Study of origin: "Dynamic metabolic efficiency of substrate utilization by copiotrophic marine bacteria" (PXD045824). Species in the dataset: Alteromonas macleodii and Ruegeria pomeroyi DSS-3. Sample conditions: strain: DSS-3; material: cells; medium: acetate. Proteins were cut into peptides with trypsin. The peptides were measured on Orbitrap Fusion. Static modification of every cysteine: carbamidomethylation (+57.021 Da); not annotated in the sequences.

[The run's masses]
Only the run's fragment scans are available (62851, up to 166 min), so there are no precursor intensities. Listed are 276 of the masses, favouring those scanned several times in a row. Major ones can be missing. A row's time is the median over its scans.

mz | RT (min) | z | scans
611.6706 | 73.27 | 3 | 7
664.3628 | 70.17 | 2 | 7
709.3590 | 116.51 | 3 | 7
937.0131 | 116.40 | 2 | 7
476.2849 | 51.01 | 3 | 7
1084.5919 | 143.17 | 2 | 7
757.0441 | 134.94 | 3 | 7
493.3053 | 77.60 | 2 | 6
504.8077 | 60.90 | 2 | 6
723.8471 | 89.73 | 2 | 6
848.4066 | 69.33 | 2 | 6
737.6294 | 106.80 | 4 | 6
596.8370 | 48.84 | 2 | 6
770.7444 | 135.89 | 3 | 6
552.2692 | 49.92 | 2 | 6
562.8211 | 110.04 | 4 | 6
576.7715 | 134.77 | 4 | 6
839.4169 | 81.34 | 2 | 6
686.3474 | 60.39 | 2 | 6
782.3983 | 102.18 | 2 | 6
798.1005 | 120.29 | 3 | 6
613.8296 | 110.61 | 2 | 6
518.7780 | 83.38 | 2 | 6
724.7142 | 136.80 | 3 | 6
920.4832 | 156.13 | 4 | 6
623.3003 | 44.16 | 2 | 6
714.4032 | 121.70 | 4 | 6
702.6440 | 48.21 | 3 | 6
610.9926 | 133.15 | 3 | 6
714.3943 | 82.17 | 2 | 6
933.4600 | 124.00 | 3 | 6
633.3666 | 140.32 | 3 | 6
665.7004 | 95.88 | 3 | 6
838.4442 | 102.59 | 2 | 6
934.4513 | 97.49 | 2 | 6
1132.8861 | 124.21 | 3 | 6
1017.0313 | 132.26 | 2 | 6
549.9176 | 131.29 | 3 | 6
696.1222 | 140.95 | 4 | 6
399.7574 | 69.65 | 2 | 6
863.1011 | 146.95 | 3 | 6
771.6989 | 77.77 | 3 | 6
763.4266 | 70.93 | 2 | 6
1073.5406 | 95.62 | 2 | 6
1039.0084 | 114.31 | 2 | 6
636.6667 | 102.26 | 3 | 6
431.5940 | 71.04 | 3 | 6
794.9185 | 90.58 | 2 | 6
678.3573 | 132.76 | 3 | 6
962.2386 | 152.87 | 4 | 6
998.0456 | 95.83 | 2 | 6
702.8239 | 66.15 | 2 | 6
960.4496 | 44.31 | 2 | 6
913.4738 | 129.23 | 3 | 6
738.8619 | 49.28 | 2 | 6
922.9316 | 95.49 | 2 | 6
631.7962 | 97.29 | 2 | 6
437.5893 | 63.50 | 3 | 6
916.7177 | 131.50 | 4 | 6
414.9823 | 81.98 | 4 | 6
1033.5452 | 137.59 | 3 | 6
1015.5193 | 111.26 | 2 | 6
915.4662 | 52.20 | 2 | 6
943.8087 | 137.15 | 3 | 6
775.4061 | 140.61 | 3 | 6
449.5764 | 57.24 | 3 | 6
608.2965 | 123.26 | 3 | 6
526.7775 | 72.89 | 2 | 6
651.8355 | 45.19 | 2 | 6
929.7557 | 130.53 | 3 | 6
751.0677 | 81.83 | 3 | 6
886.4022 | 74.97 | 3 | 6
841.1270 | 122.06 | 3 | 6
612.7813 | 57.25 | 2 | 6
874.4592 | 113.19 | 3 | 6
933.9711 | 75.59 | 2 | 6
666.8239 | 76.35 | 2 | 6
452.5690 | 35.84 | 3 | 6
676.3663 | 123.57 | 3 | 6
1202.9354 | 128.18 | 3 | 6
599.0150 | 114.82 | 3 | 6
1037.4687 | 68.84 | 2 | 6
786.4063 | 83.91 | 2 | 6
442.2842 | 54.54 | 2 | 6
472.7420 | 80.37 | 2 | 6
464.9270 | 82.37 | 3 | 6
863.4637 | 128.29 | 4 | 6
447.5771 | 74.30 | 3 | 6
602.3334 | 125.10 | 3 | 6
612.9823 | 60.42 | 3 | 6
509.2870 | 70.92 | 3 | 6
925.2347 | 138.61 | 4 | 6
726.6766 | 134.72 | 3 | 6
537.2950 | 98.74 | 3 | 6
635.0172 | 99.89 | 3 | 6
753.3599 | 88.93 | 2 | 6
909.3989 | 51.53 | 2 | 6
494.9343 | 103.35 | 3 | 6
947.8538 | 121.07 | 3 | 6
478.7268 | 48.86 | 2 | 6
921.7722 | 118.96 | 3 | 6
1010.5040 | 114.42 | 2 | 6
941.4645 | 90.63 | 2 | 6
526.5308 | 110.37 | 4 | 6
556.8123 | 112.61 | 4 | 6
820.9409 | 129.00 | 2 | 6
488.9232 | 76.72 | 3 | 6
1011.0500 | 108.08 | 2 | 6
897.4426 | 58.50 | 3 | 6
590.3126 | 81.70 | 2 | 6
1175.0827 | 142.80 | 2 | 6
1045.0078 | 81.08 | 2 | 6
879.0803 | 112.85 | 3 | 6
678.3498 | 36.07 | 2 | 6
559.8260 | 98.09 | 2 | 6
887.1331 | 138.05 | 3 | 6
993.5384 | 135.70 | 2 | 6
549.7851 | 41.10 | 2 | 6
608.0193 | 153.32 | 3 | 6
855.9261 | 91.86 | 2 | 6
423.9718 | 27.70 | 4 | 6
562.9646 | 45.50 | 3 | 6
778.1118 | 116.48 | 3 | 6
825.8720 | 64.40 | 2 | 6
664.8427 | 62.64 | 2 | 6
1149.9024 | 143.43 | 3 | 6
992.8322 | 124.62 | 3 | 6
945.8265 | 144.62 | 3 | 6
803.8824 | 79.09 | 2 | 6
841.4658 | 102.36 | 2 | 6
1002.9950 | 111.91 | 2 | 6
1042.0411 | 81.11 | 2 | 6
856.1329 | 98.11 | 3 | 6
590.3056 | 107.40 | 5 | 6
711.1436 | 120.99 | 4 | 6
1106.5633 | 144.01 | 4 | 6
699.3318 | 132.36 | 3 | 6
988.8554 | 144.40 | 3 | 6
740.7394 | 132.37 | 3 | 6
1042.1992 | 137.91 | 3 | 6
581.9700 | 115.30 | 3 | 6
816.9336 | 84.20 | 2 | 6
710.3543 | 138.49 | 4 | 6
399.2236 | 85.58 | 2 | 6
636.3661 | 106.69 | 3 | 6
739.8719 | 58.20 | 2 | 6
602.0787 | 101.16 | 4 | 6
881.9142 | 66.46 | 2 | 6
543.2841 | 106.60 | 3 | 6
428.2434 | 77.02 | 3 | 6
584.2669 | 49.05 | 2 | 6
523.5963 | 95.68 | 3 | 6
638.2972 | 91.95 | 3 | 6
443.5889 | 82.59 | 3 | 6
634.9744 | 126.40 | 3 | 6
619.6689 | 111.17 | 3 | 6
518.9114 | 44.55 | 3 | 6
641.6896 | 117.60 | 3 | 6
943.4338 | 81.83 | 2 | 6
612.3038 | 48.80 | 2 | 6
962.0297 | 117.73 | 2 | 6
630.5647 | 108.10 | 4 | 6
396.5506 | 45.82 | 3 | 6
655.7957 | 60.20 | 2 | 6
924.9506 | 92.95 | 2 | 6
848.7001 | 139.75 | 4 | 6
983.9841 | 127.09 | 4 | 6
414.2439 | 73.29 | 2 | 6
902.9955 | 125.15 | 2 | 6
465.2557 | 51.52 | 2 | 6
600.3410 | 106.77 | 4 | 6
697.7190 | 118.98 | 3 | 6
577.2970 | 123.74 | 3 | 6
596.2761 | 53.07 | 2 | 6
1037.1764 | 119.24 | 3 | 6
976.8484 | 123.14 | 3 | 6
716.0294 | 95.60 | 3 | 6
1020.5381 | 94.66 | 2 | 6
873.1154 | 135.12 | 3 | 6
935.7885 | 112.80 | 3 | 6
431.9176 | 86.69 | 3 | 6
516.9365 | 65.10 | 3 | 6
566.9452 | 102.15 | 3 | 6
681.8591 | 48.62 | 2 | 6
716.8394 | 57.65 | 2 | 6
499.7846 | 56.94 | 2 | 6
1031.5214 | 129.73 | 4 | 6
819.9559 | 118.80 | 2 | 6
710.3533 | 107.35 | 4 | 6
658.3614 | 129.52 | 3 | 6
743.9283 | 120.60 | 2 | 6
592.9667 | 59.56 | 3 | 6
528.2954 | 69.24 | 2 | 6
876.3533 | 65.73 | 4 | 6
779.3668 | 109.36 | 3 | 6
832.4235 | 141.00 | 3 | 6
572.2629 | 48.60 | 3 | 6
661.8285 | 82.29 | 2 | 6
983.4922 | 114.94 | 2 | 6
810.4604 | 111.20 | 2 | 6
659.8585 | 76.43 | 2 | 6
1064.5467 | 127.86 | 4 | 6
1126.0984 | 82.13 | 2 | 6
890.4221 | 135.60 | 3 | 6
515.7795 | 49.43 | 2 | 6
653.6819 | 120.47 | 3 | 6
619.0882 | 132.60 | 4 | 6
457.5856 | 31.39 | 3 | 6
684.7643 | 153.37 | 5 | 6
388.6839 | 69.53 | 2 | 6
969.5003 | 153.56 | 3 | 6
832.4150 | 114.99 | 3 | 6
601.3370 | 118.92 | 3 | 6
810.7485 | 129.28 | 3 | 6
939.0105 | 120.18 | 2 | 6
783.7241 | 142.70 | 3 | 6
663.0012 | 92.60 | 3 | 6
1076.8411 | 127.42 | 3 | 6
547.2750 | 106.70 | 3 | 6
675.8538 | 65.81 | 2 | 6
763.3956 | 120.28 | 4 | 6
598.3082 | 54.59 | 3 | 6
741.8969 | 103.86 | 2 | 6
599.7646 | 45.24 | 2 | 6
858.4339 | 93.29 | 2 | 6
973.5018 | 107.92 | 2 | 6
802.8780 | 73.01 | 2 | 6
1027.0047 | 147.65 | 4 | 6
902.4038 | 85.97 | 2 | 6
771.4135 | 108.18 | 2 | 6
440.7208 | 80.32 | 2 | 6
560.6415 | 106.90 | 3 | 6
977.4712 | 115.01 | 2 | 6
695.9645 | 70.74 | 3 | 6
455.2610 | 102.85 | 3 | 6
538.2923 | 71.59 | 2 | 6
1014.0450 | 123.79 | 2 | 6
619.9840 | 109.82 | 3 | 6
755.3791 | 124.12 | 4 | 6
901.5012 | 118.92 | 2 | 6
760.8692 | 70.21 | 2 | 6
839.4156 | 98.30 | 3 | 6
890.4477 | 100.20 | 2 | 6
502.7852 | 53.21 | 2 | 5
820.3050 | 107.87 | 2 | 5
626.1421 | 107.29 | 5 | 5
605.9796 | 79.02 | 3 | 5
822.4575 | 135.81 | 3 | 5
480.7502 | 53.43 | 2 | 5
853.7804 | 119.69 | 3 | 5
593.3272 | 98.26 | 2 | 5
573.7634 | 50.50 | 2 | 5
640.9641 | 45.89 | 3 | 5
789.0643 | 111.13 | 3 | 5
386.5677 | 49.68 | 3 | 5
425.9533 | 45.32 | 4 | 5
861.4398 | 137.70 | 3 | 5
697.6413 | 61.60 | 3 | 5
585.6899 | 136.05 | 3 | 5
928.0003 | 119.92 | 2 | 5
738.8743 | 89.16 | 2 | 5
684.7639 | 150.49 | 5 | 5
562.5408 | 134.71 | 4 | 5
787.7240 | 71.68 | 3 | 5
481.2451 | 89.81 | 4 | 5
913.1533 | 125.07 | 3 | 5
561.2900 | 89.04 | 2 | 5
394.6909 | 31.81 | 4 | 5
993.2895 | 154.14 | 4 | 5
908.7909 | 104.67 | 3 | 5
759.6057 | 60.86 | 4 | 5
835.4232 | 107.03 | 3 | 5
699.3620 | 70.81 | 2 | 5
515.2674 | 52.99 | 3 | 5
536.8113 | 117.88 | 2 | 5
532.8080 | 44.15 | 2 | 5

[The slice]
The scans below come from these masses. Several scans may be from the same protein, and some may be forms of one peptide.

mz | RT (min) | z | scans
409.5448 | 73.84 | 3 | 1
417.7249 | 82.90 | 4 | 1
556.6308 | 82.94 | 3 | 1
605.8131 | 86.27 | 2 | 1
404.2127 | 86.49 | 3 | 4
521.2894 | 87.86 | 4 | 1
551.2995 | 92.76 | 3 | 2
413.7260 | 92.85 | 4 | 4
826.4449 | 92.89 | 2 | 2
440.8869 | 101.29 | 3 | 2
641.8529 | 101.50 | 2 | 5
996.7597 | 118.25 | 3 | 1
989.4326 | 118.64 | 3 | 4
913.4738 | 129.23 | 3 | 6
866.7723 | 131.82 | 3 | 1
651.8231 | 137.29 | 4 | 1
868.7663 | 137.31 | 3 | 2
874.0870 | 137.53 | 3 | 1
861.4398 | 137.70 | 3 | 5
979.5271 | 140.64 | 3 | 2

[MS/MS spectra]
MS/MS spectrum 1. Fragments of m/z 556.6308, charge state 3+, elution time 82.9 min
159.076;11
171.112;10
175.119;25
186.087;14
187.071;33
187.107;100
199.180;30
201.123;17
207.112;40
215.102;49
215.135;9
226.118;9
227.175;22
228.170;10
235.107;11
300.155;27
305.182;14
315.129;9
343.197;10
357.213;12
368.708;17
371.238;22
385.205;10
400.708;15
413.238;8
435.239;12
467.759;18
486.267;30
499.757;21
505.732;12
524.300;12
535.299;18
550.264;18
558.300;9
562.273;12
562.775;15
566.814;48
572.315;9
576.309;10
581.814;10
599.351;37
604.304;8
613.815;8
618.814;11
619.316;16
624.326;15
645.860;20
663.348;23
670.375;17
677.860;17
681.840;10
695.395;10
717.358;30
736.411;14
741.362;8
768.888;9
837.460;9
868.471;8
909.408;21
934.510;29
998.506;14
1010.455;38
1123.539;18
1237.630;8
What each peak is: 175.119 is y1 +R | 435.239 is y3 +LM[Oxidation] | 550.264 is y4 +D | 663.348 is y5 +L | 400.708 is y6++ +H | 998.506 is y8 +PT | 499.757 is y8++ | 613.815 is y10++ +DL | 677.860 is y11++ +K | 215.102 is b2 +DV | 670.375 is b6 | 868.471 is b8 +PT | 371.238 is y3-CH4SO | 486.267 is y4-CH4SO | 599.351 is y5-CH4SO | 736.411 is y6-CH4SO | 368.708 is y6-CH4SO++ | 837.460 is y7-CH4SO | 934.510 is y8-CH4SO | 467.759 is y8-CH4SO++ | 581.814 is y10-CH4SO++ | 645.860 is y11-CH4SO++ | 187.107 is a2 | 535.299 is prec-CH4SO+++ | 343.197 is int(VKD) | 357.213 is int(KDL)
Sequence: DVVKDLPTHLDLM[Oxidation]R, 0.99
Protein: Large ribosomal subunit protein bL25 (rplY, Q5LV90)
Further peaks fit a co-eluting peptide: GAGEILLTSMDRDGTK (3+, m/z 555.28): 186.087 is b3 | 305.182 is y3 | 315.129 is b4 | 576.309 is y5 | 909.408 is y8 | 1010.455 is y9 | 1123.539 is y10

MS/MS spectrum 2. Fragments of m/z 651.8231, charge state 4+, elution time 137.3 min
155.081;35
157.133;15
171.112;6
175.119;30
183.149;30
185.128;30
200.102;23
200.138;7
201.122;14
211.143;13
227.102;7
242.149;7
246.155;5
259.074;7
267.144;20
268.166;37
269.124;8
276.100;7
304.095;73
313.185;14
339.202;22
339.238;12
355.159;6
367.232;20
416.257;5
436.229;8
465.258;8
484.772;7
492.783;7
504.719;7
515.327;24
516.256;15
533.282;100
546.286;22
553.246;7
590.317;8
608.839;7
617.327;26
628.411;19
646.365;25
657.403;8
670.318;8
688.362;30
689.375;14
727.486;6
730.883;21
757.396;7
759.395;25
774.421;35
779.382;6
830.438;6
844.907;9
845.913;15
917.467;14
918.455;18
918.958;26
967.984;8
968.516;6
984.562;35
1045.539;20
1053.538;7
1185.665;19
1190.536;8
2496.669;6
What each peak is: 175.119 is y1 +R | 436.229 is y3 +FN | 533.282 is y4 +P | 267.144 is y4++ | 646.365 is y5 +I | 774.421 is y6 +Q | 984.562 is y8 +PI | 492.783 is y8++ | 918.455 is y16++ | 967.984 is y17++ +V | 304.095 is b3 +DGM | 670.318 is b7 | 516.256 is y4-NH3 | 757.396 is y6-NH3 | 779.382 is y13-NH3++ | 276.100 is a3 | 268.166 is int(PGI) | 339.202 is int(PIQ) | 367.232 is int(VPGI) | 918.958 is y16++ isotope
Sequence: DGMVPGIVFGGDNEPLPIQIPFNR plus a sodium ion in place of a proton (+21.982 Da), site not determined, 0.40
Protein: Large ribosomal subunit protein bL25 (rplY, Q5LV90), if the peptide is right

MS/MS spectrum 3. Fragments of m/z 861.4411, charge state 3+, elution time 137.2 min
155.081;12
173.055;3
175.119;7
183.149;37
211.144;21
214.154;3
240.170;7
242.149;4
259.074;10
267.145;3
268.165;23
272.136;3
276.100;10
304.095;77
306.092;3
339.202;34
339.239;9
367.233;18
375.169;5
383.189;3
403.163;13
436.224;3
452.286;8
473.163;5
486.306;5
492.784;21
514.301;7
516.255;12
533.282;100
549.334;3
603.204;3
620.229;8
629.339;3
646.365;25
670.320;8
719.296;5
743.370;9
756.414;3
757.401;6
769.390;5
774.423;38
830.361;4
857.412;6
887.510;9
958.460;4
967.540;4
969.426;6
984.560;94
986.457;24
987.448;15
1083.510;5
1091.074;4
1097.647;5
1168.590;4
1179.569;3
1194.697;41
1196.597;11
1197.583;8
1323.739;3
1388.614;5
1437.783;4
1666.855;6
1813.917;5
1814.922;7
What each peak is: 175.119 is y1 +R | 533.282 is y4 +PFN | 267.145 is y4++ | 646.365 is y5 +I | 774.423 is y6 +Q | 887.510 is y7 +I | 984.560 is y8 +P | 492.784 is y8++ | 1097.647 is y9 +L | 1194.697 is y10 +P | 1323.739 is y11 +E | 1437.783 is y12 +N | 1666.855 is y15 +GGD | 1813.917 is y16 +F | 173.055 is b2 +DG | 304.095 is b3 +M | 403.163 is b4 +V | 670.320 is b7 +PGI | 769.390 is b8 +V | 1388.614 is b14 | 272.136 is y2-NH3 | 516.255 is y4-NH3 | 629.339 is y5-NH3 | 757.401 is y6-NH3 | 967.540 is y8-NH3 | 276.100 is a3 | 375.169 is a4 | 155.081 is int(PG) | 183.149 is int(PL-CO) | 211.144 is int(PL) | 214.154 is int(IQ-CO) | 242.149 is int(IQ) | 268.165 is int(PGI) | 339.202 is int(PIQ) | 367.233 is int(VPGI) | 452.286 is int(LPIQ) | 514.301 is int(PGIVF) | 1814.922 is y16 isotope
Sequence: DGMVPGIVFGGDNEPLPIQIPFNR, 0.99
Protein: Large ribosomal subunit protein bL25 (rplY, Q5LV90)

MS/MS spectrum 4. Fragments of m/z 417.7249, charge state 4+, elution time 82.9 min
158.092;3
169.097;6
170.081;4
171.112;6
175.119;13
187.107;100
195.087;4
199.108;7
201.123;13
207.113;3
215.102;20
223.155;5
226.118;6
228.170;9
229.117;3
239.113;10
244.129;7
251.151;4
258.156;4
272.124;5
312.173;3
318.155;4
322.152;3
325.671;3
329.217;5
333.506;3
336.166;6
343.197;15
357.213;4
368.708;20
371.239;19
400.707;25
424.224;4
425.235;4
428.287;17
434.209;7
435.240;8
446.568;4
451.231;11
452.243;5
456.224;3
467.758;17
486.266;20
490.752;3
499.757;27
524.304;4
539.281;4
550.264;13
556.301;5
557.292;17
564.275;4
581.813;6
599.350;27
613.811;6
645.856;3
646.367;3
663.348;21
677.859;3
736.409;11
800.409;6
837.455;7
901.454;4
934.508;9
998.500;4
Same neutral mass as scan 1, in a different charge state and at about the same time. Recurring here: scan 1's y3, y4, y5, y6++, y8, y8++, y10++ and y11++.
What each peak is: 175.119 is y1 +R | 322.152 is y2 +M[Oxidation] | 435.240 is y3 +L | 550.264 is y4 +D | 663.348 is y5 +L | 800.409 is y6 +H | 400.707 is y6++ | 901.454 is y7 +T | 451.231 is y7++ | 998.500 is y8 +P | 499.757 is y8++ | 333.506 is y8+++ | 556.301 is y9++ +L | 613.811 is y10++ +D | 677.859 is y11++ +K | 452.243 is y11+++ | 215.102 is b2 +DV | 557.292 is b5 +VKD | 158.092 is y1-NH3 | 258.156 is y2-CH4SO | 371.239 is y3-CH4SO | 486.266 is y4-CH4SO | 599.350 is y5-CH4SO | 736.409 is y6-CH4SO | 368.708 is y6-CH4SO++ | 837.455 is y7-CH4SO | 934.508 is y8-CH4SO | 467.758 is y8-CH4SO++ | 490.752 is y8-H2O++ | 524.304 is y9-CH4SO++ | 581.813 is y10-CH4SO++ | 645.856 is y11-CH4SO++ | 425.235 is b4-NH3 | 539.281 is b5-H2O | 187.107 is a2 | 171.112 is int(PT-CO) | 199.108 is int(PT) | 201.123 is int(DL-CO) | 223.155 is int(HL-CO) | 228.170 is int(VK) | 229.117 is int(DL) | 239.113 is int(TH) | 244.129 is int(KD) | 251.151 is int(HL) | 318.155 is int(PTH-H2O) | 336.166 is int(PTH) | 343.197 is int(VKD) | 357.213 is int(KDL) | 564.275 is int(PTHLD)
Sequence: DVVKDLPTHLDLM[Oxidation]R, 0.99
Protein: Large ribosomal subunit protein bL25 (rplY, Q5LV90)

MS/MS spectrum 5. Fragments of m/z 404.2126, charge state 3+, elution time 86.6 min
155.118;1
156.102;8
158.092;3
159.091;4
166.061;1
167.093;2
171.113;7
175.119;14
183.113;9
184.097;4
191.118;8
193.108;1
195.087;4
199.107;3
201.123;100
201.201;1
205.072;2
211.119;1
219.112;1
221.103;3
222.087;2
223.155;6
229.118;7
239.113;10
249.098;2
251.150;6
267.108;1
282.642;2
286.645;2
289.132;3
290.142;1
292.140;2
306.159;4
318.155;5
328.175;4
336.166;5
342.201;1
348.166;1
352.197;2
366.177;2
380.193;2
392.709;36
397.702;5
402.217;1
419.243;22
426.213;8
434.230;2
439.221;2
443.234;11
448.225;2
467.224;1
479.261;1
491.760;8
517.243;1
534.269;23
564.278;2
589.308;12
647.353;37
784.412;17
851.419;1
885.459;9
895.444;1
What each peak is: 175.119 is y1 +R | 306.159 is y2 +M | 419.243 is y3 +L | 534.269 is y4 +D | 647.353 is y5 +L | 784.412 is y6 +H | 392.709 is y6++ | 885.459 is y7 +T | 443.234 is y7++ | 491.760 is y8++ +P | 328.175 is y8+++ | 229.118 is b2 +DL | 564.278 is b5 +PTH | 282.642 is b5++ | 158.092 is y1-NH3 | 289.132 is y2-NH3 | 402.217 is y3-NH3 | 517.243 is y4-NH3 | 434.230 is y7-H2O++ | 201.123 is a2 | 171.113 is int(PT-CO) | 199.107 is int(PT) | 211.119 is int(TH-CO) | 221.103 is int(TH-H2O) | 223.155 is int(HL-CO) | 239.113 is int(TH) | 251.150 is int(HL) | 318.155 is int(PTH-H2O) | 336.166 is int(PTH) | 342.201 is int(LDL) | 352.197 is int(THL) | 366.177 is int(HLD) | 467.224 is int(THLD) | 479.261 is int(HLDL)
Sequence: DLPTHLDLMR, 0.99
Protein: Large ribosomal subunit protein bL25 (rplY, Q5LV90)

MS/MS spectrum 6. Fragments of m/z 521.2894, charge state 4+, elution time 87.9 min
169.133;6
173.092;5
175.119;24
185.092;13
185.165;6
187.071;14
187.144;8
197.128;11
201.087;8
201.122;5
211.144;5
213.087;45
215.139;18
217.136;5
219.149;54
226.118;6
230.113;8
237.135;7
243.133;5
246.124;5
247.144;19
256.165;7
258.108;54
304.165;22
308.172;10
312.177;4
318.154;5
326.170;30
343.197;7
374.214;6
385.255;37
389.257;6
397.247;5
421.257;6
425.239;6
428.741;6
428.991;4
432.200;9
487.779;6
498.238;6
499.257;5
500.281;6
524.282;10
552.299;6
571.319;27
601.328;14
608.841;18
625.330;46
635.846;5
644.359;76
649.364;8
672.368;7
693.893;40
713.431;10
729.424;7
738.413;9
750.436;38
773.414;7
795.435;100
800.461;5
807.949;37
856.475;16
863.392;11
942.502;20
What each peak is: 175.119 is y1 +R | 374.214 is y4 +GAA | 487.779 is y10++ | 552.299 is y11++ +E | 608.841 is y12++ +L | 644.359 is y13++ +A | 693.893 is y14++ +V | 750.436 is y15++ +L | 807.949 is y16++ +D | 856.475 is y17++ +P | 571.319 is y17+++ | 258.108 is b3 +AGE | 635.846 is y13-NH3++ | 230.113 is a3 | 185.092 is int(PD-CO) | 187.071 is int(GE) | 211.144 is int(IP) | 213.087 is int(PD) | 215.139 is int(EI-CO) | 243.133 is int(EI) | 326.170 is int(IPD) | 425.239 is int(PDLV) | 500.281 is int(LERT)
Sequence: AGEIPDLVALERTGTGKGAAR, 0.99
Protein: Large ribosomal subunit protein bL25 (rplY, Q5LV90)

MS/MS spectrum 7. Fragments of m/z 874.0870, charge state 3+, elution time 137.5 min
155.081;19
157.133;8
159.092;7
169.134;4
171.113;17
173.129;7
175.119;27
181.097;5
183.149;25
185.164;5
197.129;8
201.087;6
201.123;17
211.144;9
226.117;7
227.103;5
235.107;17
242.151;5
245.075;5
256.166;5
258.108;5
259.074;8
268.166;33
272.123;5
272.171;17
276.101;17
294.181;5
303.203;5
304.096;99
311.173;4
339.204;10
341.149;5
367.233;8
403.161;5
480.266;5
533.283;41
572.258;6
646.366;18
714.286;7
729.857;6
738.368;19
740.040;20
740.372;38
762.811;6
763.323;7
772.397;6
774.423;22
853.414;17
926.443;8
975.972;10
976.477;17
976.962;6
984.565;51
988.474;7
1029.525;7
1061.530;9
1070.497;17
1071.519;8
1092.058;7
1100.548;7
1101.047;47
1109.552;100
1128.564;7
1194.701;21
What each peak is: 175.119 is y1 +R | 533.283 is y4 +PFN | 646.366 is y5 +I | 774.423 is y6 +Q | 984.565 is y8 +PI | 1194.701 is y10 +PL | 738.368 is y12++ +NE[Cation:Ca] | 926.443 is y16++ | 975.972 is y17++ +V | 1109.552 is y20++ +PGI | 304.096 is b3 +DGM | 403.161 is b4 +V | 729.857 is y12-NH3++ | 1100.548 is y20-H2O++ | 1101.047 is y20-NH3++ | 276.101 is a3 | 155.081 is int(PG) | 169.134 is int(VP-CO) | 171.113 is int(GI) | 183.149 is int(PL-CO) | 197.129 is int(VP) | 211.144 is int(PL) | 242.151 is int(IQ) | 268.166 is int(PGI) | 339.204 is int(PIQ) | 367.233 is int(VPGI) | 976.477 is y17++ isotope
Sequence: DGMVPGIVFGGDNEPLPIQIPFNR plus a calcium ion in place of two protons (+37.947 Da), site not determined, 0.40
Protein: Large ribosomal subunit protein bL25 (rplY, Q5LV90), if the peptide is right

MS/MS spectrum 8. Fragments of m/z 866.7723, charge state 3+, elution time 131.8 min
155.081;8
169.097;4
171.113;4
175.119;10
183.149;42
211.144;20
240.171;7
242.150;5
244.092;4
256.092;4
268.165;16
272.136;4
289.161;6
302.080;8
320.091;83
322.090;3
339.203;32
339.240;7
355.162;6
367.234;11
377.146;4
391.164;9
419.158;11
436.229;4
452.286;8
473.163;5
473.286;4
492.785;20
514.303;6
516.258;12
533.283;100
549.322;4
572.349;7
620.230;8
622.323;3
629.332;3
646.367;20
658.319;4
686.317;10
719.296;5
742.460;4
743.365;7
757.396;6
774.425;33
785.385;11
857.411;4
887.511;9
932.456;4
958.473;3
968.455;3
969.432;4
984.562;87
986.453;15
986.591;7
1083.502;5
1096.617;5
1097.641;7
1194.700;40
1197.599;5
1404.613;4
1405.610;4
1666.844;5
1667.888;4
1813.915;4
Compared with scan 3, the neutral mass is about 15.99 Da heavier. The peaks in common include scan 3's y6, y7, y8, y8++, y9, y10, y15 and y16. Moved by the same mass: that scan's b3 to 320.091, b4 to 419.158, b7 to 686.317, b8 to 785.385, b14 to 1404.613.
What each peak is: 175.119 is y1 +R | 289.161 is y2 +N | 436.229 is y3 +F | 533.283 is y4 +P | 646.367 is y5 +I | 774.425 is y6 +Q | 887.511 is y7 +I | 984.562 is y8 +P | 492.785 is y8++ | 1097.641 is y9 +L | 549.322 is y9++ | 1194.700 is y10 +P | 1666.844 is y15 | 1813.915 is y16 +F | 320.091 is b3 +DGM[Oxidation] | 419.158 is b4 +V | 686.317 is b7 +PGI | 785.385 is b8 +V | 932.456 is b9 +F | 1404.613 is b14 | 272.136 is y2-NH3 | 516.258 is y4-NH3 | 757.396 is y6-NH3 | 256.092 is b3-CH4SO | 302.080 is b3-H2O | 355.162 is b4-CH4SO | 622.323 is b7-CH4SO | 391.164 is a4 | 658.319 is a7 | 155.081 is int(PG) | 171.113 is int(GI) | 183.149 is int(PL-CO) | 211.144 is int(PL) | 242.150 is int(IQ) | 244.092 is int(NE) | 268.165 is int(PGI) | 339.203 is int(PIQ) | 367.234 is int(VPGI) | 377.146 is int(FGGD) | 452.286 is int(LPIQ) | 514.303 is int(PGIVF) | 1405.610 is b14 isotope
Sequence: DGM[Oxidation]VPGIVFGGDNEPLPIQIPFNR, 0.99
Protein: Large ribosomal subunit protein bL25 (rplY, Q5LV90)

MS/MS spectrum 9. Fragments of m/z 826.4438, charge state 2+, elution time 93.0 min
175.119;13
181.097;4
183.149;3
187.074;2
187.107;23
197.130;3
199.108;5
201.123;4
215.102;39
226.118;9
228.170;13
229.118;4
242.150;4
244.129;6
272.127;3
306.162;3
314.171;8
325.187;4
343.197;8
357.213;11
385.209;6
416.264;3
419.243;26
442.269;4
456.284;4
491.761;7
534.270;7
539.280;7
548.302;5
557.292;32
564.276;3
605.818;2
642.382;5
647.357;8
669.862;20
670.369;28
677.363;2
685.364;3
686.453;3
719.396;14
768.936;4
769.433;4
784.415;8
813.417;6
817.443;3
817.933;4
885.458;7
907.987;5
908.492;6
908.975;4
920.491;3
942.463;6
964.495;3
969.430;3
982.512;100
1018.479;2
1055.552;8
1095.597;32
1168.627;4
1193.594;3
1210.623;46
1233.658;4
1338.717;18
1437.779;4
Relative to scan 4, the neutral mass is about 16.00 Da lighter. The peaks in common include scan 4's b2, b5 and y1. Shifted by that mass: that scan's y2 to 306.162, y3 to 419.243, y4 to 534.270, y5 to 647.357, y6 to 784.415.
What each peak is: 175.119 is y1 +R | 306.162 is y2 +M | 419.243 is y3 +L | 534.270 is y4 +D | 647.357 is y5 +L | 784.415 is y6 +H | 885.458 is y7 +T | 982.512 is y8 +P | 491.761 is y8++ | 1095.597 is y9 +L | 548.302 is y9++ | 1210.623 is y10 +D | 605.818 is y10++ | 1338.717 is y11 +K | 669.862 is y11++ | 1437.779 is y12 +V | 719.396 is y12++ | 768.936 is y13++ +V | 215.102 is b2 +DV | 314.171 is b3 +V | 442.269 is b4 +K | 557.292 is b5 +D | 670.369 is b6 +L | 964.495 is y8-H2O | 1193.594 is y10-NH3 | 539.280 is b5-H2O | 187.107 is a2 | 642.382 is a6 | 817.443 is prec-H2O++ | 817.933 is prec-NH3++ | 181.097 is int(PT-H2O) | 199.108 is int(PT) | 201.123 is int(DL-CO) | 228.170 is int(VK) | 229.118 is int(DL) | 244.129 is int(KD) | 343.197 is int(VKD) | 357.213 is int(KDL) | 456.284 is int(VKDL) | 564.276 is int(PTHLD) | 677.363 is int(PTHLDL) | 769.433 is y13++ isotope
Sequence: DVVKDLPTHLDLMR, 0.99
Protein: Large ribosomal subunit protein bL25 (rplY, Q5LV90)

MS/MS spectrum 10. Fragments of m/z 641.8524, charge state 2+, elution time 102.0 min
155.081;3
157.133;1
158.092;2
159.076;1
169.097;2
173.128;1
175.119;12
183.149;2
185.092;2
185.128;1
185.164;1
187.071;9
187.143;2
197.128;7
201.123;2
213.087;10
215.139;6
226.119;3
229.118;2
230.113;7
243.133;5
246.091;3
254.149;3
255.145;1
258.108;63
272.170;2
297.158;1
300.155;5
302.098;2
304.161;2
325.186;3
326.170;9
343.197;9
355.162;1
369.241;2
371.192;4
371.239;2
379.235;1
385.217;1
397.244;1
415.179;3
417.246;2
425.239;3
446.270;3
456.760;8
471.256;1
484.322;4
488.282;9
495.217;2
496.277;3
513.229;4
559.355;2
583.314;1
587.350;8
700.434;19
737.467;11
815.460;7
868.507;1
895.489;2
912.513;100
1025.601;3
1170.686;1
Against scan 6, this peptide measures about 799.44 Da lighter. Shared peaks include that scan's b3 and y1. Moved by the same mass, divided by the ion's charge: that scan's y17++ to 456.760 (y8++ here).
What each peak is: 175.119 is y1 +R | 304.161 is y2 +E | 417.246 is y3 +L | 488.282 is y4 +A | 587.350 is y5 +V | 700.434 is y6 +L | 815.460 is y7 +D | 912.513 is y8 +P | 456.760 is y8++ | 1025.601 is y9 +I | 258.108 is b3 +AGE | 371.192 is b4 +I | 158.092 is y1-NH3 | 471.256 is y4-NH3 | 895.489 is y8-NH3 | 230.113 is a3 | 343.197 is a4 | 157.133 is int(AL-CO) | 159.076 is int(GE-CO) | 185.092 is int(PD-CO) | 185.128 is int(AL) | 187.071 is int(GE) | 201.123 is int(DL-CO) | 213.087 is int(PD) | 215.139 is int(EI-CO) | 229.118 is int(DL) | 243.133 is int(EI) | 300.155 is int(GEI) | 326.170 is int(IPD) | 425.239 is int(PDLV) | 496.277 is int(PDLVA)
Sequence: AGEIPDLVALER, 0.99
Protein: Large ribosomal subunit protein bL25 (rplY, Q5LV90)

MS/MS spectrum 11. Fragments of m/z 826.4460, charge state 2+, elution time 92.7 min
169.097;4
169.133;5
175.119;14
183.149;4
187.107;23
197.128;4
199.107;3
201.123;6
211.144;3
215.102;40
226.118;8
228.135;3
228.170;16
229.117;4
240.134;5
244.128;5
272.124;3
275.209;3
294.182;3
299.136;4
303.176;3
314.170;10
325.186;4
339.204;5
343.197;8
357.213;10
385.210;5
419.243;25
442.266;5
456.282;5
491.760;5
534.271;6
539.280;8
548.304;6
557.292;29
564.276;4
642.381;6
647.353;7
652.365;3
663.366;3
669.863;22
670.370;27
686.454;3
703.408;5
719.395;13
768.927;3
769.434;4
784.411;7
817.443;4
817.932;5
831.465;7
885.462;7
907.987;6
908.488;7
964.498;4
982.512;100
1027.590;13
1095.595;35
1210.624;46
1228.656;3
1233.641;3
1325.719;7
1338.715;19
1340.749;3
The same precursor as scan 9 and at about the same time. Shared peaks include that scan's y8++, y9, y9++, y10, y11, y11++, y12++ and y13++.
What each peak is: 175.119 is y1 +R | 419.243 is y3 +LM | 534.271 is y4 +D | 647.353 is y5 +L | 784.411 is y6 +H | 885.462 is y7 +T | 982.512 is y8 +P | 491.760 is y8++ | 1095.595 is y9 +L | 548.304 is y9++ | 1210.624 is y10 +D | 1338.715 is y11 +K | 669.863 is y11++ | 719.395 is y12++ +V | 768.927 is y13++ +V | 215.102 is b2 +DV | 314.170 is b3 +V | 442.266 is b4 +K | 557.292 is b5 +D | 670.370 is b6 +L | 1233.641 is b11 | 964.498 is y8-H2O | 539.280 is b5-H2O | 652.365 is b6-H2O | 187.107 is a2 | 642.381 is a6 | 817.443 is prec-H2O++ | 817.932 is prec-NH3++ | 183.149 is int(LP-CO) | 199.107 is int(PT) | 201.123 is int(DL-CO) | 211.144 is int(LP) | 228.170 is int(VK) | 229.117 is int(DL) | 244.128 is int(KD) | 343.197 is int(VKD) | 357.213 is int(KDL) | 456.282 is int(VKDL) | 564.276 is int(PTHLD) | 769.434 is y13++ isotope
Sequence: DVVKDLPTHLDLMR, 0.99
Protein: Large ribosomal subunit protein bL25 (rplY, Q5LV90)
Further peaks fit a co-eluting peptide: GKPAAVALEINSPGGSPVQSSLIGAR (3+, m/z 826.12): 303.176 is y3 | 703.408 is y7 | 831.465 is y8 | 1027.590 is y10 | 1228.656 is y13 | 1325.719 is y14

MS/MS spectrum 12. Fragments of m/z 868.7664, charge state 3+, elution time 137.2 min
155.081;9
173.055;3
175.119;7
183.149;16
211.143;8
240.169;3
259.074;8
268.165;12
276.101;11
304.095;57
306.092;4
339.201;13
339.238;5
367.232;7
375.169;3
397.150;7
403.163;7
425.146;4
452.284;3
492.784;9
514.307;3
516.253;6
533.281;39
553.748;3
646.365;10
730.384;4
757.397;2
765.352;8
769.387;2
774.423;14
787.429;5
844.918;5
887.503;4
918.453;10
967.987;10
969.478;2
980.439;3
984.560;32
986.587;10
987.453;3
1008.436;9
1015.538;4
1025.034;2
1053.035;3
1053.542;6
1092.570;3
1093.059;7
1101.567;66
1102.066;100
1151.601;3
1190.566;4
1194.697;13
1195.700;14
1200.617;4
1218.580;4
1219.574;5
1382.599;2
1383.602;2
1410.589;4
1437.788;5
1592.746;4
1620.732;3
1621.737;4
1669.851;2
Compared with scan 3, the neutral mass is about 21.98 Da heavier. The peaks in common include scan 3's y4, y5, y6, y7, y8, y8++, y10 and y12. Moved by the same mass: scan 3's b14 to 1410.589.
What each peak is: 175.119 is y1 +R | 533.281 is y4 +PFN | 646.365 is y5 +I | 774.423 is y6 +Q | 887.503 is y7 +I | 984.560 is y8 +P | 492.784 is y8++ | 1194.697 is y10 +PL | 1437.788 is y12 +NE | 844.918 is y15++ +GGD[Cation:Na] | 918.453 is y16++ +F | 967.987 is y17++ +V | 1053.035 is y19++ +GI | 1101.567 is y20++ +P | 173.055 is b2 +DG | 304.095 is b3 +M | 403.163 is b4 +V | 769.387 is b8 | 1410.589 is b14 | 1620.732 is b16 +PL | 516.253 is y4-NH3 | 757.397 is y6-NH3 | 1092.570 is y20-H2O++ | 1093.059 is y20-NH3++ | 276.101 is a3 | 375.169 is a4 | 1382.599 is a14 | 155.081 is int(PG) | 183.149 is int(PL-CO) | 211.143 is int(PL) | 268.165 is int(PGI) | 339.201 is int(PIQ) | 367.232 is int(VPGI) | 452.284 is int(LPIQ) | 1053.542 is y19++ isotope | 1102.066 is y20++ isotope | 1195.700 is y10 isotope | 1383.602 is a14 isotope | 1621.737 is b16 isotope
Sequence: DGMVPGIVFGGDNEPLPIQIPFNR with a sodium ion in place of a proton (+21.982 Da); the site is not settled, 0.90
Protein: Large ribosomal subunit protein bL25 (rplY, Q5LV90)

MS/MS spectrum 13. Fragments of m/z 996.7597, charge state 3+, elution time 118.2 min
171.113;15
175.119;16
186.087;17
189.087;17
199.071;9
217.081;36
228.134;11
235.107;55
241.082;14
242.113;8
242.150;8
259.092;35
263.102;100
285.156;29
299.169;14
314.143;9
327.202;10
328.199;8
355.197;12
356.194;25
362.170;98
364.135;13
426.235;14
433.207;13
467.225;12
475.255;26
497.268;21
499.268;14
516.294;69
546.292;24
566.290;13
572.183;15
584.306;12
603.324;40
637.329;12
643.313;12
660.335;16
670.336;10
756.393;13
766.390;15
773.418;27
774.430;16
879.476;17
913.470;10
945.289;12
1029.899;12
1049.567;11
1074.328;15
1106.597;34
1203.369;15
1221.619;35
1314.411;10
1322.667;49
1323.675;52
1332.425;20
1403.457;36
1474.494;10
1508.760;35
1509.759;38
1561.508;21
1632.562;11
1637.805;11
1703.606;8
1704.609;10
What each peak is: 364.135 is y3 +SEE | 572.183 is y5 +GE[Cation:Na] | 945.289 is y8 +DEE | 1074.328 is y9 +E | 1203.369 is y10 +E | 1332.425 is y11 +E | 1403.457 is y12 +A | 1474.494 is y13 +A | 1632.562 is y15 +AS | 1703.606 is y16 +A | 263.102 is b2 +DF | 362.170 is b3 +V | 475.255 is b4 +I | 546.292 is b5 +A | 660.335 is b6 +N | 773.418 is b7 +I | 259.092 is y2-H2O | 1314.411 is y11-H2O | 643.313 is b6-NH3 | 756.393 is b7-NH3 | 913.470 is b9-H2O | 235.107 is a2 | 171.113 is int(GL) | 186.087 is int(AN) | 189.087 is int(SE-CO) | 199.071 is int(SE-H2O) | 217.081 is int(SE) | 228.134 is int(NI) | 242.113 is int(PSG) | 242.150 is int(GLA) | 299.169 is int(IAN) | 355.197 is int(PSGL) | 426.235 is int(PSGLA) | 497.268 is int(PSGLAA) | 1704.609 is y16 isotope
Sequence: DFVIANISAPSGLAASAAEEEDEEGESEE with a sodium ion in place of a proton (+21.982 Da); the site is not settled, 0.90
Protein: Large ribosomal subunit protein bL25 (rplY, Q5LV90)

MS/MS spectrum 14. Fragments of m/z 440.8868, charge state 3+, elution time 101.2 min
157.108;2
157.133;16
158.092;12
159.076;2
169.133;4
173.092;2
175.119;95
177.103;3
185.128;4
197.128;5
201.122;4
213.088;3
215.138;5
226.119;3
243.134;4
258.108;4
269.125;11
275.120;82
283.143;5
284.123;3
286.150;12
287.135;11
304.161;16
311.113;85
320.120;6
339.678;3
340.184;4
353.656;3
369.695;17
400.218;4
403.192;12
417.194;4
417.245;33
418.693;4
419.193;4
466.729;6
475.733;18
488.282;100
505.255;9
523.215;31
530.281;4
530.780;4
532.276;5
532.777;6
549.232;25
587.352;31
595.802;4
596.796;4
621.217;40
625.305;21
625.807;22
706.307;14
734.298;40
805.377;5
Relative to scan 10, this peptide measures about 37.95 Da heavier. The peaks in common include scan 10's b3, y1, y2, y3, y4 and y5. Shifted by that mass, divided by the ion's charge: that scan's y8++ to 475.733.
What each peak is: 175.119 is y1 +R | 304.161 is y2 +E | 417.245 is y3 +L | 488.282 is y4 +A | 587.352 is y5 +V | 475.733 is y8++ +PD[Cation:Ca]L | 532.276 is y9++ +I | 596.796 is y10++ +E | 625.305 is y11++ +G | 258.108 is b3 +AGE | 621.217 is b6 +IPD[Cation:Ca] | 734.298 is b7 +L | 157.108 is y1-H2O | 158.092 is y1-NH3 | 286.150 is y2-H2O | 287.135 is y2-NH3 | 400.218 is y3-NH3 | 418.693 is y7-NH3++ | 466.729 is y8-H2O++ | 706.307 is a7 | 157.133 is int(AL-CO) | 185.128 is int(AL) | 215.138 is int(EI-CO) | 243.134 is int(EI) | 340.184 is int(EIP) | 419.193 is y7-NH3++ isotope | 532.777 is y9++ isotope | 625.807 is y11++ isotope
Sequence: AGEIPDLVALER, carrying a calcium ion in place of two protons (+37.947 Da) at an undetermined site, 0.90
Protein: Large ribosomal subunit protein bL25 (rplY, Q5LV90)

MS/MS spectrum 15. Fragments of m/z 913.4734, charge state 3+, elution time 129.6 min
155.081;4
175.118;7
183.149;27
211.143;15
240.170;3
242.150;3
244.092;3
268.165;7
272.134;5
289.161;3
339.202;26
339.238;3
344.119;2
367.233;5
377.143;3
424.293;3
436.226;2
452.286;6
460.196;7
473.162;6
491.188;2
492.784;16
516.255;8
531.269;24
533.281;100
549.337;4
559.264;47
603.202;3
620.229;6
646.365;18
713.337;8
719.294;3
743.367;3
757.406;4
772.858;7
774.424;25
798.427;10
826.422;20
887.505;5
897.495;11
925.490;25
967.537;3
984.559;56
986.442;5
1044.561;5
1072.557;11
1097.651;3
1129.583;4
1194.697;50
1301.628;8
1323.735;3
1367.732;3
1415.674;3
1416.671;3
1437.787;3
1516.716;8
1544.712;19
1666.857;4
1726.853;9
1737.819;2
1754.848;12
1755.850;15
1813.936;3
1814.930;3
Compared with scan 3, this peptide measures about 156.10 Da heavier. Recurring here: that scan's y7, y8, y8++, y9, y10, y11, y12 and y15. Moved by the same mass: scan 3's b3 to 460.196 (b4 here), b4 to 559.264 (b5 here), b7 to 826.422 (b8 here), b8 to 925.490 (b9 here), b14 to 1544.712 (b15 here).
What each peak is: 175.118 is y1 +R | 289.161 is y2 +N | 436.226 is y3 +F | 533.281 is y4 +P | 646.365 is y5 +I | 774.424 is y6 +Q | 887.505 is y7 +I | 984.559 is y8 +P | 492.784 is y8++ | 1097.651 is y9 +L | 1194.697 is y10 +P | 1323.735 is y11 +E | 1437.787 is y12 +N | 1666.857 is y15 +GGD | 272.134 is b2 +RD | 460.196 is b4 +GM | 559.264 is b5 +V | 713.337 is b7 +PG | 826.422 is b8 +I | 925.490 is b9 +V | 1072.557 is b10 +F | 1129.583 is b11 +G | 1301.628 is b13 +GD | 1415.674 is b14 +N | 1544.712 is b15 +E | 772.858 is b15++ | 1754.848 is b17 +PL | 516.255 is y4-NH3 | 967.537 is y8-NH3 | 1737.819 is b17-NH3 | 531.269 is a5 | 798.427 is a8 | 897.495 is a9 | 1044.561 is a10 | 1516.716 is a15 | 1726.853 is a17 | 155.081 is int(PG) | 183.149 is int(PL-CO) | 211.143 is int(PL) | 242.150 is int(IQ) | 244.092 is int(NE) | 268.165 is int(PGI) | 339.202 is int(PIQ) | 344.119 is int(GGDN) | 367.233 is int(VPGI) | 377.143 is int(FGGD) | 452.286 is int(LPIQ) | 549.337 is int(PLPIQ) | 1416.671 is b14 isotope | 1755.850 is b17 isotope
Sequence: RDGMVPGIVFGGDNEPLPIQIPFNR, 0.99
Protein: Large ribosomal subunit protein bL25 (rplY, Q5LV90)

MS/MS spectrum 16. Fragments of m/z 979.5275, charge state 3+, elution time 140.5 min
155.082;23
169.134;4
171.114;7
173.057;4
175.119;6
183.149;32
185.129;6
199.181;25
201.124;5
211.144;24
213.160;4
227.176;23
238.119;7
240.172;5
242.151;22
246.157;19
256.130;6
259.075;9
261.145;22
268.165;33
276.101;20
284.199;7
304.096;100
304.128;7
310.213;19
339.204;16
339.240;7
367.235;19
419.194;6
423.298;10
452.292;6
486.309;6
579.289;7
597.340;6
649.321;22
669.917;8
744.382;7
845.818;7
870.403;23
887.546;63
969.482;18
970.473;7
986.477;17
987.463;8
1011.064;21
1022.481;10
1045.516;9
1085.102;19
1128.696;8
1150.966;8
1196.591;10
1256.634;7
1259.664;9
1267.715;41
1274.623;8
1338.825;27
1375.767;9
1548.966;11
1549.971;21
Relative to scan 3, this peptide measures about 354.26 Da heavier. Shared peaks include that scan's b2 and b3. Shifted by that mass, divided by the ion's charge: that scan's y4 to 887.546 (y7 here), y6 to 1128.696 (y9 here), y8 to 1338.825 (y11 here), y8++ to 669.917 (y11++ here), y10 to 1548.966 (y13 here).
What each peak is: 887.546 is y7 | 1128.696 is y9 +QI | 1338.825 is y11 +PI | 669.917 is y11++ | 1548.966 is y13 +PL | 1011.064 is y18++ | 1267.715 is y23++ | 173.057 is b2 +DG | 304.096 is b3 +M | 276.101 is a3 | 268.165 is int(PGI) | 339.204 is int(PIQ) | 367.235 is int(VPGI)
Sequence: DGMVPGIVFGGDNEPLPIQIPFNRLLK, 0.90
Protein: Large ribosomal subunit protein bL25 (rplY, Q5LV90)

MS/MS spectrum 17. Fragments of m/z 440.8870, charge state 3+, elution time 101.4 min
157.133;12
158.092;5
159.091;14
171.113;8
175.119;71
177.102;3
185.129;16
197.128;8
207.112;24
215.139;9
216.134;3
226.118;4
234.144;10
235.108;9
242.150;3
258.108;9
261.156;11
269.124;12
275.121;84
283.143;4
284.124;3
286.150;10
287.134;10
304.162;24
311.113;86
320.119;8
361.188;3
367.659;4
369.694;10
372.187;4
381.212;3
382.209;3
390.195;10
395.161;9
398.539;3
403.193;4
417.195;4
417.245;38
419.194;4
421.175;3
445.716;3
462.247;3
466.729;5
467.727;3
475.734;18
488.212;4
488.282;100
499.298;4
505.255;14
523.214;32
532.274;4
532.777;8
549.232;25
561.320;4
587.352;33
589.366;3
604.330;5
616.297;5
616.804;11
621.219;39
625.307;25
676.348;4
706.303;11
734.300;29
The same precursor as scan 14 and at about the same time. The peaks in common include that scan's y1, y2, y3, y4, y5, y8++, y9++ and y11++.
What each peak is: 175.119 is y1 +R | 304.162 is y2 +E | 417.245 is y3 +L | 488.282 is y4 +A | 587.352 is y5 +V | 475.734 is y8++ +PD[Cation:Ca]L | 532.274 is y9++ +I | 625.307 is y11++ +GE | 258.108 is b3 +AGE | 621.219 is b6 +IPD[Cation:Ca] | 734.300 is b7 +L | 158.092 is y1-NH3 | 286.150 is y2-H2O | 287.134 is y2-NH3 | 466.729 is y8-H2O++ | 616.297 is y11-H2O++ | 706.303 is a7 | 157.133 is int(AL-CO) | 171.113 is int(VA) | 185.129 is int(AL)
Sequence: AGEIPDLVALER + a calcium ion in place of two protons (+37.947 Da) (site open), 0.90
Protein: Large ribosomal subunit protein bL25 (rplY, Q5LV90)

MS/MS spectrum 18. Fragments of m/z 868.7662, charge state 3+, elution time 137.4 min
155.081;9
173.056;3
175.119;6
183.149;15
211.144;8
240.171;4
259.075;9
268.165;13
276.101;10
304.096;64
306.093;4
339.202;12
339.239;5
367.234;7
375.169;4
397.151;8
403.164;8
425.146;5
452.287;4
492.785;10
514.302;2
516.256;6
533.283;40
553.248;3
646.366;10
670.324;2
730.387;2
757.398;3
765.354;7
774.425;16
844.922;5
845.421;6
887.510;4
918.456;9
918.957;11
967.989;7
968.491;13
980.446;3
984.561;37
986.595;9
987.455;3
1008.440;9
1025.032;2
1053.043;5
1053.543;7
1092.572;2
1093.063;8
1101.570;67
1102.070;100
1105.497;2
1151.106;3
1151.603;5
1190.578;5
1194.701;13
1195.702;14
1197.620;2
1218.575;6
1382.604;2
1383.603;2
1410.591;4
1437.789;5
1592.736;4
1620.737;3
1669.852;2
Same precursor as scan 12 and at about the same time. Recurring here: that scan's y8++, y10, y12, y15++, y16++, y17++, y19++ and y20++.
What each peak is: 175.119 is y1 +R | 533.283 is y4 +PFN | 646.366 is y5 +I | 774.425 is y6 +Q | 887.510 is y7 +I | 984.561 is y8 +P | 492.785 is y8++ | 1194.701 is y10 +PL | 1437.789 is y12 +NE | 844.922 is y15++ +GGD[Cation:Na] | 918.456 is y16++ +F | 967.989 is y17++ +V | 1053.043 is y19++ +GI | 1101.570 is y20++ +P | 1151.106 is y21++ +V | 173.056 is b2 +DG | 304.096 is b3 +M | 403.164 is b4 +V | 670.324 is b7 +PGI | 1410.591 is b14 | 1620.737 is b16 +PL | 516.256 is y4-NH3 | 757.398 is y6-NH3 | 1092.572 is y20-H2O++ | 1093.063 is y20-NH3++ | 276.101 is a3 | 375.169 is a4 | 1382.604 is a14 | 1592.736 is a16 | 155.081 is int(PG) | 183.149 is int(PL-CO) | 211.144 is int(PL) | 268.165 is int(PGI) | 339.202 is int(PIQ) | 367.234 is int(VPGI) | 452.287 is int(LPIQ) | 514.302 is int(PGIVF) | 845.421 is y15++ isotope | 918.957 is y16++ isotope | 968.491 is y17++ isotope | 1053.543 is y19++ isotope | 1102.070 is y20++ isotope | 1151.603 is y21++ isotope | 1195.702 is y10 isotope | 1383.603 is a14 isotope
Sequence: DGMVPGIVFGGDNEPLPIQIPFNR and a sodium ion in place of a proton (+21.982 Da), position not fixed by the fragments, 0.90
Protein: Large ribosomal subunit protein bL25 (rplY, Q5LV90)

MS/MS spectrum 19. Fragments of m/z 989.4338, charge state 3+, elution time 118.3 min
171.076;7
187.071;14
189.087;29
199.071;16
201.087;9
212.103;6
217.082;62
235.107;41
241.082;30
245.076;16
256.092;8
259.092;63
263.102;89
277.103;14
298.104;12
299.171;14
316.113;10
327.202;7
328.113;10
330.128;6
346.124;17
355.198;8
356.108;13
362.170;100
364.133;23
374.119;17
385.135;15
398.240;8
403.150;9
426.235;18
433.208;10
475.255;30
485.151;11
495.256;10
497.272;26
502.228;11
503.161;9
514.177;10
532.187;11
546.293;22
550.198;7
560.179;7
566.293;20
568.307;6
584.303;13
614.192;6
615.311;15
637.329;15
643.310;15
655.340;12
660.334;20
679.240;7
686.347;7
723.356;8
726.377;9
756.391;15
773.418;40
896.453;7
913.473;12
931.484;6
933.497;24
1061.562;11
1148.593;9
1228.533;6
Against scan 13, the neutral mass is about 21.98 Da lighter. The peaks in common include scan 13's b2, b3, b4, b5, b6, b7 and y3. Shifted by that mass: that scan's y5 to 550.198.
What each peak is: 277.103 is y2 +EE | 364.133 is y3 +S | 550.198 is y5 +GE | 679.240 is y6 +E | 263.102 is b2 +DF | 362.170 is b3 +V | 475.255 is b4 +I | 546.293 is b5 +A | 660.334 is b6 +N | 773.418 is b7 +I | 931.484 is b9 +SA | 259.092 is y2-H2O | 346.124 is y3-H2O | 532.187 is y5-H2O | 643.310 is b6-NH3 | 756.391 is b7-NH3 | 913.473 is b9-H2O | 235.107 is a2 | 187.071 is int(EG) | 189.087 is int(ES-CO) | 199.071 is int(ES-H2O) | 201.087 is int(AE) | 217.082 is int(ES) | 245.076 is int(ED) | 298.104 is int(EEG-H2O) | 299.171 is int(IAN) | 316.113 is int(EEG) | 330.128 is int(AEE) | 355.198 is int(PSGL) | 356.108 is int(EED-H2O) | 374.119 is int(EED) | 398.240 is int(VIAN) | 426.235 is int(PSGLA) | 497.272 is int(PSGLAA) | 503.161 is int(EEED)
Sequence: DFVIANISAPSGLAASAAEEEDEEGESEE, 0.90
Protein: Large ribosomal subunit protein bL25 (rplY, Q5LV90)

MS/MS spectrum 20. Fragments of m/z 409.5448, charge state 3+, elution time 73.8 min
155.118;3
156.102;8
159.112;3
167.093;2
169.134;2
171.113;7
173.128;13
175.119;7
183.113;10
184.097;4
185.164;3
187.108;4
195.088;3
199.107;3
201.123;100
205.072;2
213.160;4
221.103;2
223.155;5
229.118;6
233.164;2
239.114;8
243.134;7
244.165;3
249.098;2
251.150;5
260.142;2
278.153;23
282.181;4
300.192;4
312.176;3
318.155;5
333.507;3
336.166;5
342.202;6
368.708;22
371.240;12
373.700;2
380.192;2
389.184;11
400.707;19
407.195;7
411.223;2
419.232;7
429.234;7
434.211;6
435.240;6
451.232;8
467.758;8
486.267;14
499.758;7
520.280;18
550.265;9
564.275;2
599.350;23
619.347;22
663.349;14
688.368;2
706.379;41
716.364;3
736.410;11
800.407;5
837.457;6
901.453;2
Relative to scan 5, the neutral mass is about 16.00 Da heavier. Recurring here: scan 5's b2, b5 and y1. Moved by the same mass, divided by the ion's charge: scan 5's y3 to 435.240, y4 to 550.265, y5 to 663.349, y6 to 800.407, y6++ to 400.707.
What each peak is: 175.119 is y1 +R | 435.240 is y3 +LM[Oxidation] | 550.265 is y4 +D | 663.349 is y5 +L | 800.407 is y6 +H | 400.707 is y6++ | 901.453 is y7 +T | 451.232 is y7++ | 499.758 is y8++ +P | 333.507 is y8+++ | 229.118 is b2 +DL | 564.275 is b5 +PTH | 371.240 is y3-CH4SO | 486.267 is y4-CH4SO | 599.350 is y5-CH4SO | 736.410 is y6-CH4SO | 368.708 is y6-CH4SO++ | 837.457 is y7-CH4SO | 419.232 is y7-CH4SO++ | 467.758 is y8-CH4SO++ | 201.123 is a2 | 318.155 is int(PTH-H2O) | 336.166 is int(PTH) | 342.202 is int(LDL)
Sequence: DLPTHLDLM[Oxidation]R, 0.99
Protein: Large ribosomal subunit protein bL25 (rplY, Q5LV90)
Further peaks fit a co-eluting peptide: LSVLEMK (2+, m/z 410.23): 278.153 is y2 | 300.192 is b3 | 407.195 is y3 | 520.280 is y4 | 619.347 is y5 | 706.379 is y6

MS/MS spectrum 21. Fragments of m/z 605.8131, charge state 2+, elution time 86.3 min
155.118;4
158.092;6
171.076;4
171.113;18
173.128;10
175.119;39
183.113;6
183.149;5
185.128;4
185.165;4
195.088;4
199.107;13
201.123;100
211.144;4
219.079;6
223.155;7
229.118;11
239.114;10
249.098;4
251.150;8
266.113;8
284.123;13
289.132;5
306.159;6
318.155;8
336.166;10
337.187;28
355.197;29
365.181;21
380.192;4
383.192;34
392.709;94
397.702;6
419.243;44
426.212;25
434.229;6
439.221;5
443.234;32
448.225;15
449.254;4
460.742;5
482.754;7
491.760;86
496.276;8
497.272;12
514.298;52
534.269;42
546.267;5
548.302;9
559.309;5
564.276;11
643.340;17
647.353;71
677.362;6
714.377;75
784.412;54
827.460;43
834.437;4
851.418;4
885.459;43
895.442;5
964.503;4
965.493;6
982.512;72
The same neutral mass as scan 5, in a different charge state and at about the same time. Recurring here: that scan's y3, y4, y5, y6, y6++, y7, y7++ and y8++.
What each peak is: 175.119 is y1 +R | 306.159 is y2 +M | 419.243 is y3 +L | 534.269 is y4 +D | 647.353 is y5 +L | 784.412 is y6 +H | 392.709 is y6++ | 885.459 is y7 +T | 443.234 is y7++ | 982.512 is y8 +P | 491.760 is y8++ | 548.302 is y9++ +L | 229.118 is b2 +DL | 564.276 is b5 +PTH | 677.362 is b6 +L | 158.092 is y1-NH3 | 289.132 is y2-NH3 | 434.229 is y7-H2O++ | 964.503 is y8-H2O | 965.493 is y8-NH3 | 482.754 is y8-H2O++ | 546.267 is b5-H2O | 201.123 is a2 | 171.113 is int(PT-CO) | 183.149 is int(LP-CO) | 199.107 is int(PT) | 211.144 is int(LP) | 223.155 is int(HL-CO) | 239.114 is int(TH) | 251.150 is int(HL) | 318.155 is int(PTH-H2O) | 336.166 is int(PTH)
Sequence: DLPTHLDLMR, 0.99
Protein: Large ribosomal subunit protein bL25 (rplY, Q5LV90)

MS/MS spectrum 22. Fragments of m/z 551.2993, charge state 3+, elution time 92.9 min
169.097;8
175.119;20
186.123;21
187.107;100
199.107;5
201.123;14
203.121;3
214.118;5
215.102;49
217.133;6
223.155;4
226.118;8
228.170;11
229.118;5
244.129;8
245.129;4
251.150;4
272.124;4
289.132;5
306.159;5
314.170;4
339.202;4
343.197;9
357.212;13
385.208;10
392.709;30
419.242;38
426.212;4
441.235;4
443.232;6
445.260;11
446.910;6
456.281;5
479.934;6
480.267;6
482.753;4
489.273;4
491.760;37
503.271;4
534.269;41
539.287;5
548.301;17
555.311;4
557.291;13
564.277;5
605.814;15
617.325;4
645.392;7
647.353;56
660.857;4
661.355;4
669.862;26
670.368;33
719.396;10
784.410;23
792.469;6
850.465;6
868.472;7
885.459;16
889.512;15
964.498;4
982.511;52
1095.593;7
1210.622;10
Same neutral mass as scan 11, in a different charge state and at about the same time. Recurring here: scan 11's y7, y8, y8++, y9, y9++, y10, y11++ and y12++.
What each peak is: 175.119 is y1 +R | 306.159 is y2 +M | 419.242 is y3 +L | 534.269 is y4 +D | 647.353 is y5 +L | 784.410 is y6 +H | 392.709 is y6++ | 885.459 is y7 +T | 443.232 is y7++ | 982.511 is y8 +P | 491.760 is y8++ | 1095.593 is y9 +L | 548.301 is y9++ | 1210.622 is y10 +D | 605.814 is y10++ | 669.862 is y11++ +K | 446.910 is y11+++ | 719.396 is y12++ +V | 479.934 is y12+++ | 215.102 is b2 +DV | 314.170 is b3 +V | 557.291 is b5 +KD | 868.472 is b8 +LPT | 503.271 is b9++ +H | 617.325 is b11++ +LD | 289.132 is y2-NH3 | 964.498 is y8-H2O | 482.753 is y8-H2O++ | 660.857 is y11-H2O++ | 850.465 is b8-H2O | 187.107 is a2 | 199.107 is int(PT) | 201.123 is int(DL-CO) | 223.155 is int(HL-CO) | 228.170 is int(VK) | 229.118 is int(DL) | 244.129 is int(KD) | 245.129 is int(LM) | 251.150 is int(HL) | 343.197 is int(VKD) | 357.212 is int(KDL) | 456.281 is int(VKDL) | 564.277 is int(PTHLD) | 480.267 is y12+++ isotope | 661.355 is y11-H2O++ isotope | 670.368 is y11++ isotope
Sequence: DVVKDLPTHLDLMR, 0.99
Protein: Large ribosomal subunit protein bL25 (rplY, Q5LV90)

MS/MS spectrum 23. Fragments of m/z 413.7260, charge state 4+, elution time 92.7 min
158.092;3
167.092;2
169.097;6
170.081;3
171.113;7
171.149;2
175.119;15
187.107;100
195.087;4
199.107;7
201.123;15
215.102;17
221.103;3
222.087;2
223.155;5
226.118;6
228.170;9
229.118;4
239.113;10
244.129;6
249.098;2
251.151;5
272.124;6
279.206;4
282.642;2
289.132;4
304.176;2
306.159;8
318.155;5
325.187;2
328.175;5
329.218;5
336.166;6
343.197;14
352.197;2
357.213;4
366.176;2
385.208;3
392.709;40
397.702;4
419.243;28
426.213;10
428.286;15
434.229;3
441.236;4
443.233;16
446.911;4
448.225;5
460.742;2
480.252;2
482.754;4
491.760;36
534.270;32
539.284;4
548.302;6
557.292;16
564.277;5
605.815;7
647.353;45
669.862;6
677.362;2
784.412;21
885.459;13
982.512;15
Same neutral mass as scan 22, in a different charge state and at about the same time. Shared peaks include scan 22's y7, y7++, y8, y8++, y9++, y10++, y11++ and y11+++.
What each peak is: 175.119 is y1 +R | 306.159 is y2 +M | 419.243 is y3 +L | 534.270 is y4 +D | 647.353 is y5 +L | 784.412 is y6 +H | 392.709 is y6++ | 885.459 is y7 +T | 443.233 is y7++ | 982.512 is y8 +P | 491.760 is y8++ | 328.175 is y8+++ | 548.302 is y9++ +L | 605.815 is y10++ +D | 669.862 is y11++ +K | 446.911 is y11+++ | 215.102 is b2 +DV | 557.292 is b5 +VKD | 158.092 is y1-NH3 | 289.132 is y2-NH3 | 434.229 is y7-H2O++ | 482.754 is y8-H2O++ | 539.284 is b5-H2O | 187.107 is a2 | 171.113 is int(PT-CO) | 199.107 is int(PT) | 201.123 is int(DL-CO) | 221.103 is int(TH-H2O) | 223.155 is int(HL-CO) | 228.170 is int(VK) | 229.118 is int(DL) | 239.113 is int(TH) | 244.129 is int(KD) | 251.151 is int(HL) | 318.155 is int(PTH-H2O) | 336.166 is int(PTH) | 343.197 is int(VKD) | 352.197 is int(THL) | 357.213 is int(KDL) | 366.176 is int(HLD) | 564.277 is int(PTHLD) | 677.362 is int(PTHLDL)
Sequence: DVVKDLPTHLDLMR, 0.99
Protein: Large ribosomal subunit protein bL25 (rplY, Q5LV90)

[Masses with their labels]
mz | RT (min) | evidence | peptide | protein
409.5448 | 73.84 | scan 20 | DLPTHLDLM[Oxidation]R | rplY
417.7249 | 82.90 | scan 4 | DVVKDLPTHLDLM[Oxidation]R | rplY
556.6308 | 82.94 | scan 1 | DVVKDLPTHLDLM[Oxidation]R | rplY
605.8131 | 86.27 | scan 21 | DLPTHLDLMR | rplY
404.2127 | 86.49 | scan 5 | DLPTHLDLMR | rplY
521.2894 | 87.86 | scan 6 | AGEIPDLVALERTGTGKGAAR | rplY
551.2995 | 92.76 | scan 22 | DVVKDLPTHLDLMR | rplY
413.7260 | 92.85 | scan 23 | DVVKDLPTHLDLMR | rplY
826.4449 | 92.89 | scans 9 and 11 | DVVKDLPTHLDLMR | rplY
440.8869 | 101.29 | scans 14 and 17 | AGEIPDLVALER plus a calcium ion in place of two protons (+37.947 Da), site not determined | rplY
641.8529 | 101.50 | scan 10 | AGEIPDLVALER | rplY
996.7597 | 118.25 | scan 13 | DFVIANISAPSGLAASAAEEEDEEGESEE with a sodium ion in place of a proton (+21.982 Da) (unlocalised) | rplY
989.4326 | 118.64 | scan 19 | DFVIANISAPSGLAASAAEEEDEEGESEE | rplY
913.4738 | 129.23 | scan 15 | RDGMVPGIVFGGDNEPLPIQIPFNR | rplY
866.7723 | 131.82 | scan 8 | DGM[Oxidation]VPGIVFGGDNEPLPIQIPFNR | rplY
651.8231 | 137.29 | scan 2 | DGMVPGIVFGGDNEPLPIQIPFNR, carrying a sodium ion in place of a proton (+21.982 Da) at an undetermined site (only a guess) | rplY, if the peptide is right
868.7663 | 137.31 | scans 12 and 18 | DGMVPGIVFGGDNEPLPIQIPFNR with a sodium ion in place of a proton (+21.982 Da) (unlocalised) | rplY
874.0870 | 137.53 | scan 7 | DGMVPGIVFGGDNEPLPIQIPFNR with a calcium ion in place of two protons (+37.947 Da) (unlocalised) (only a guess) | rplY, if the peptide is right
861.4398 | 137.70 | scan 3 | DGMVPGIVFGGDNEPLPIQIPFNR | rplY
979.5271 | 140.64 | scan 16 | DGMVPGIVFGGDNEPLPIQIPFNRLLK | rplY

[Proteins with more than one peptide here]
- Scans 1, 3, 4, 5, 6, 8, 9, 10, 11, 12, 13, 14, 15, 16, 17, 18, 19, 20, 21, 22 and 23: 8 peptides of Large ribosomal subunit protein bL25 (rplY, Q5LV90). These scans cover residues 2-22, 26-53, 85-98 and 179-207 of its 207 residues. Scans 2 and 7 may belong here too.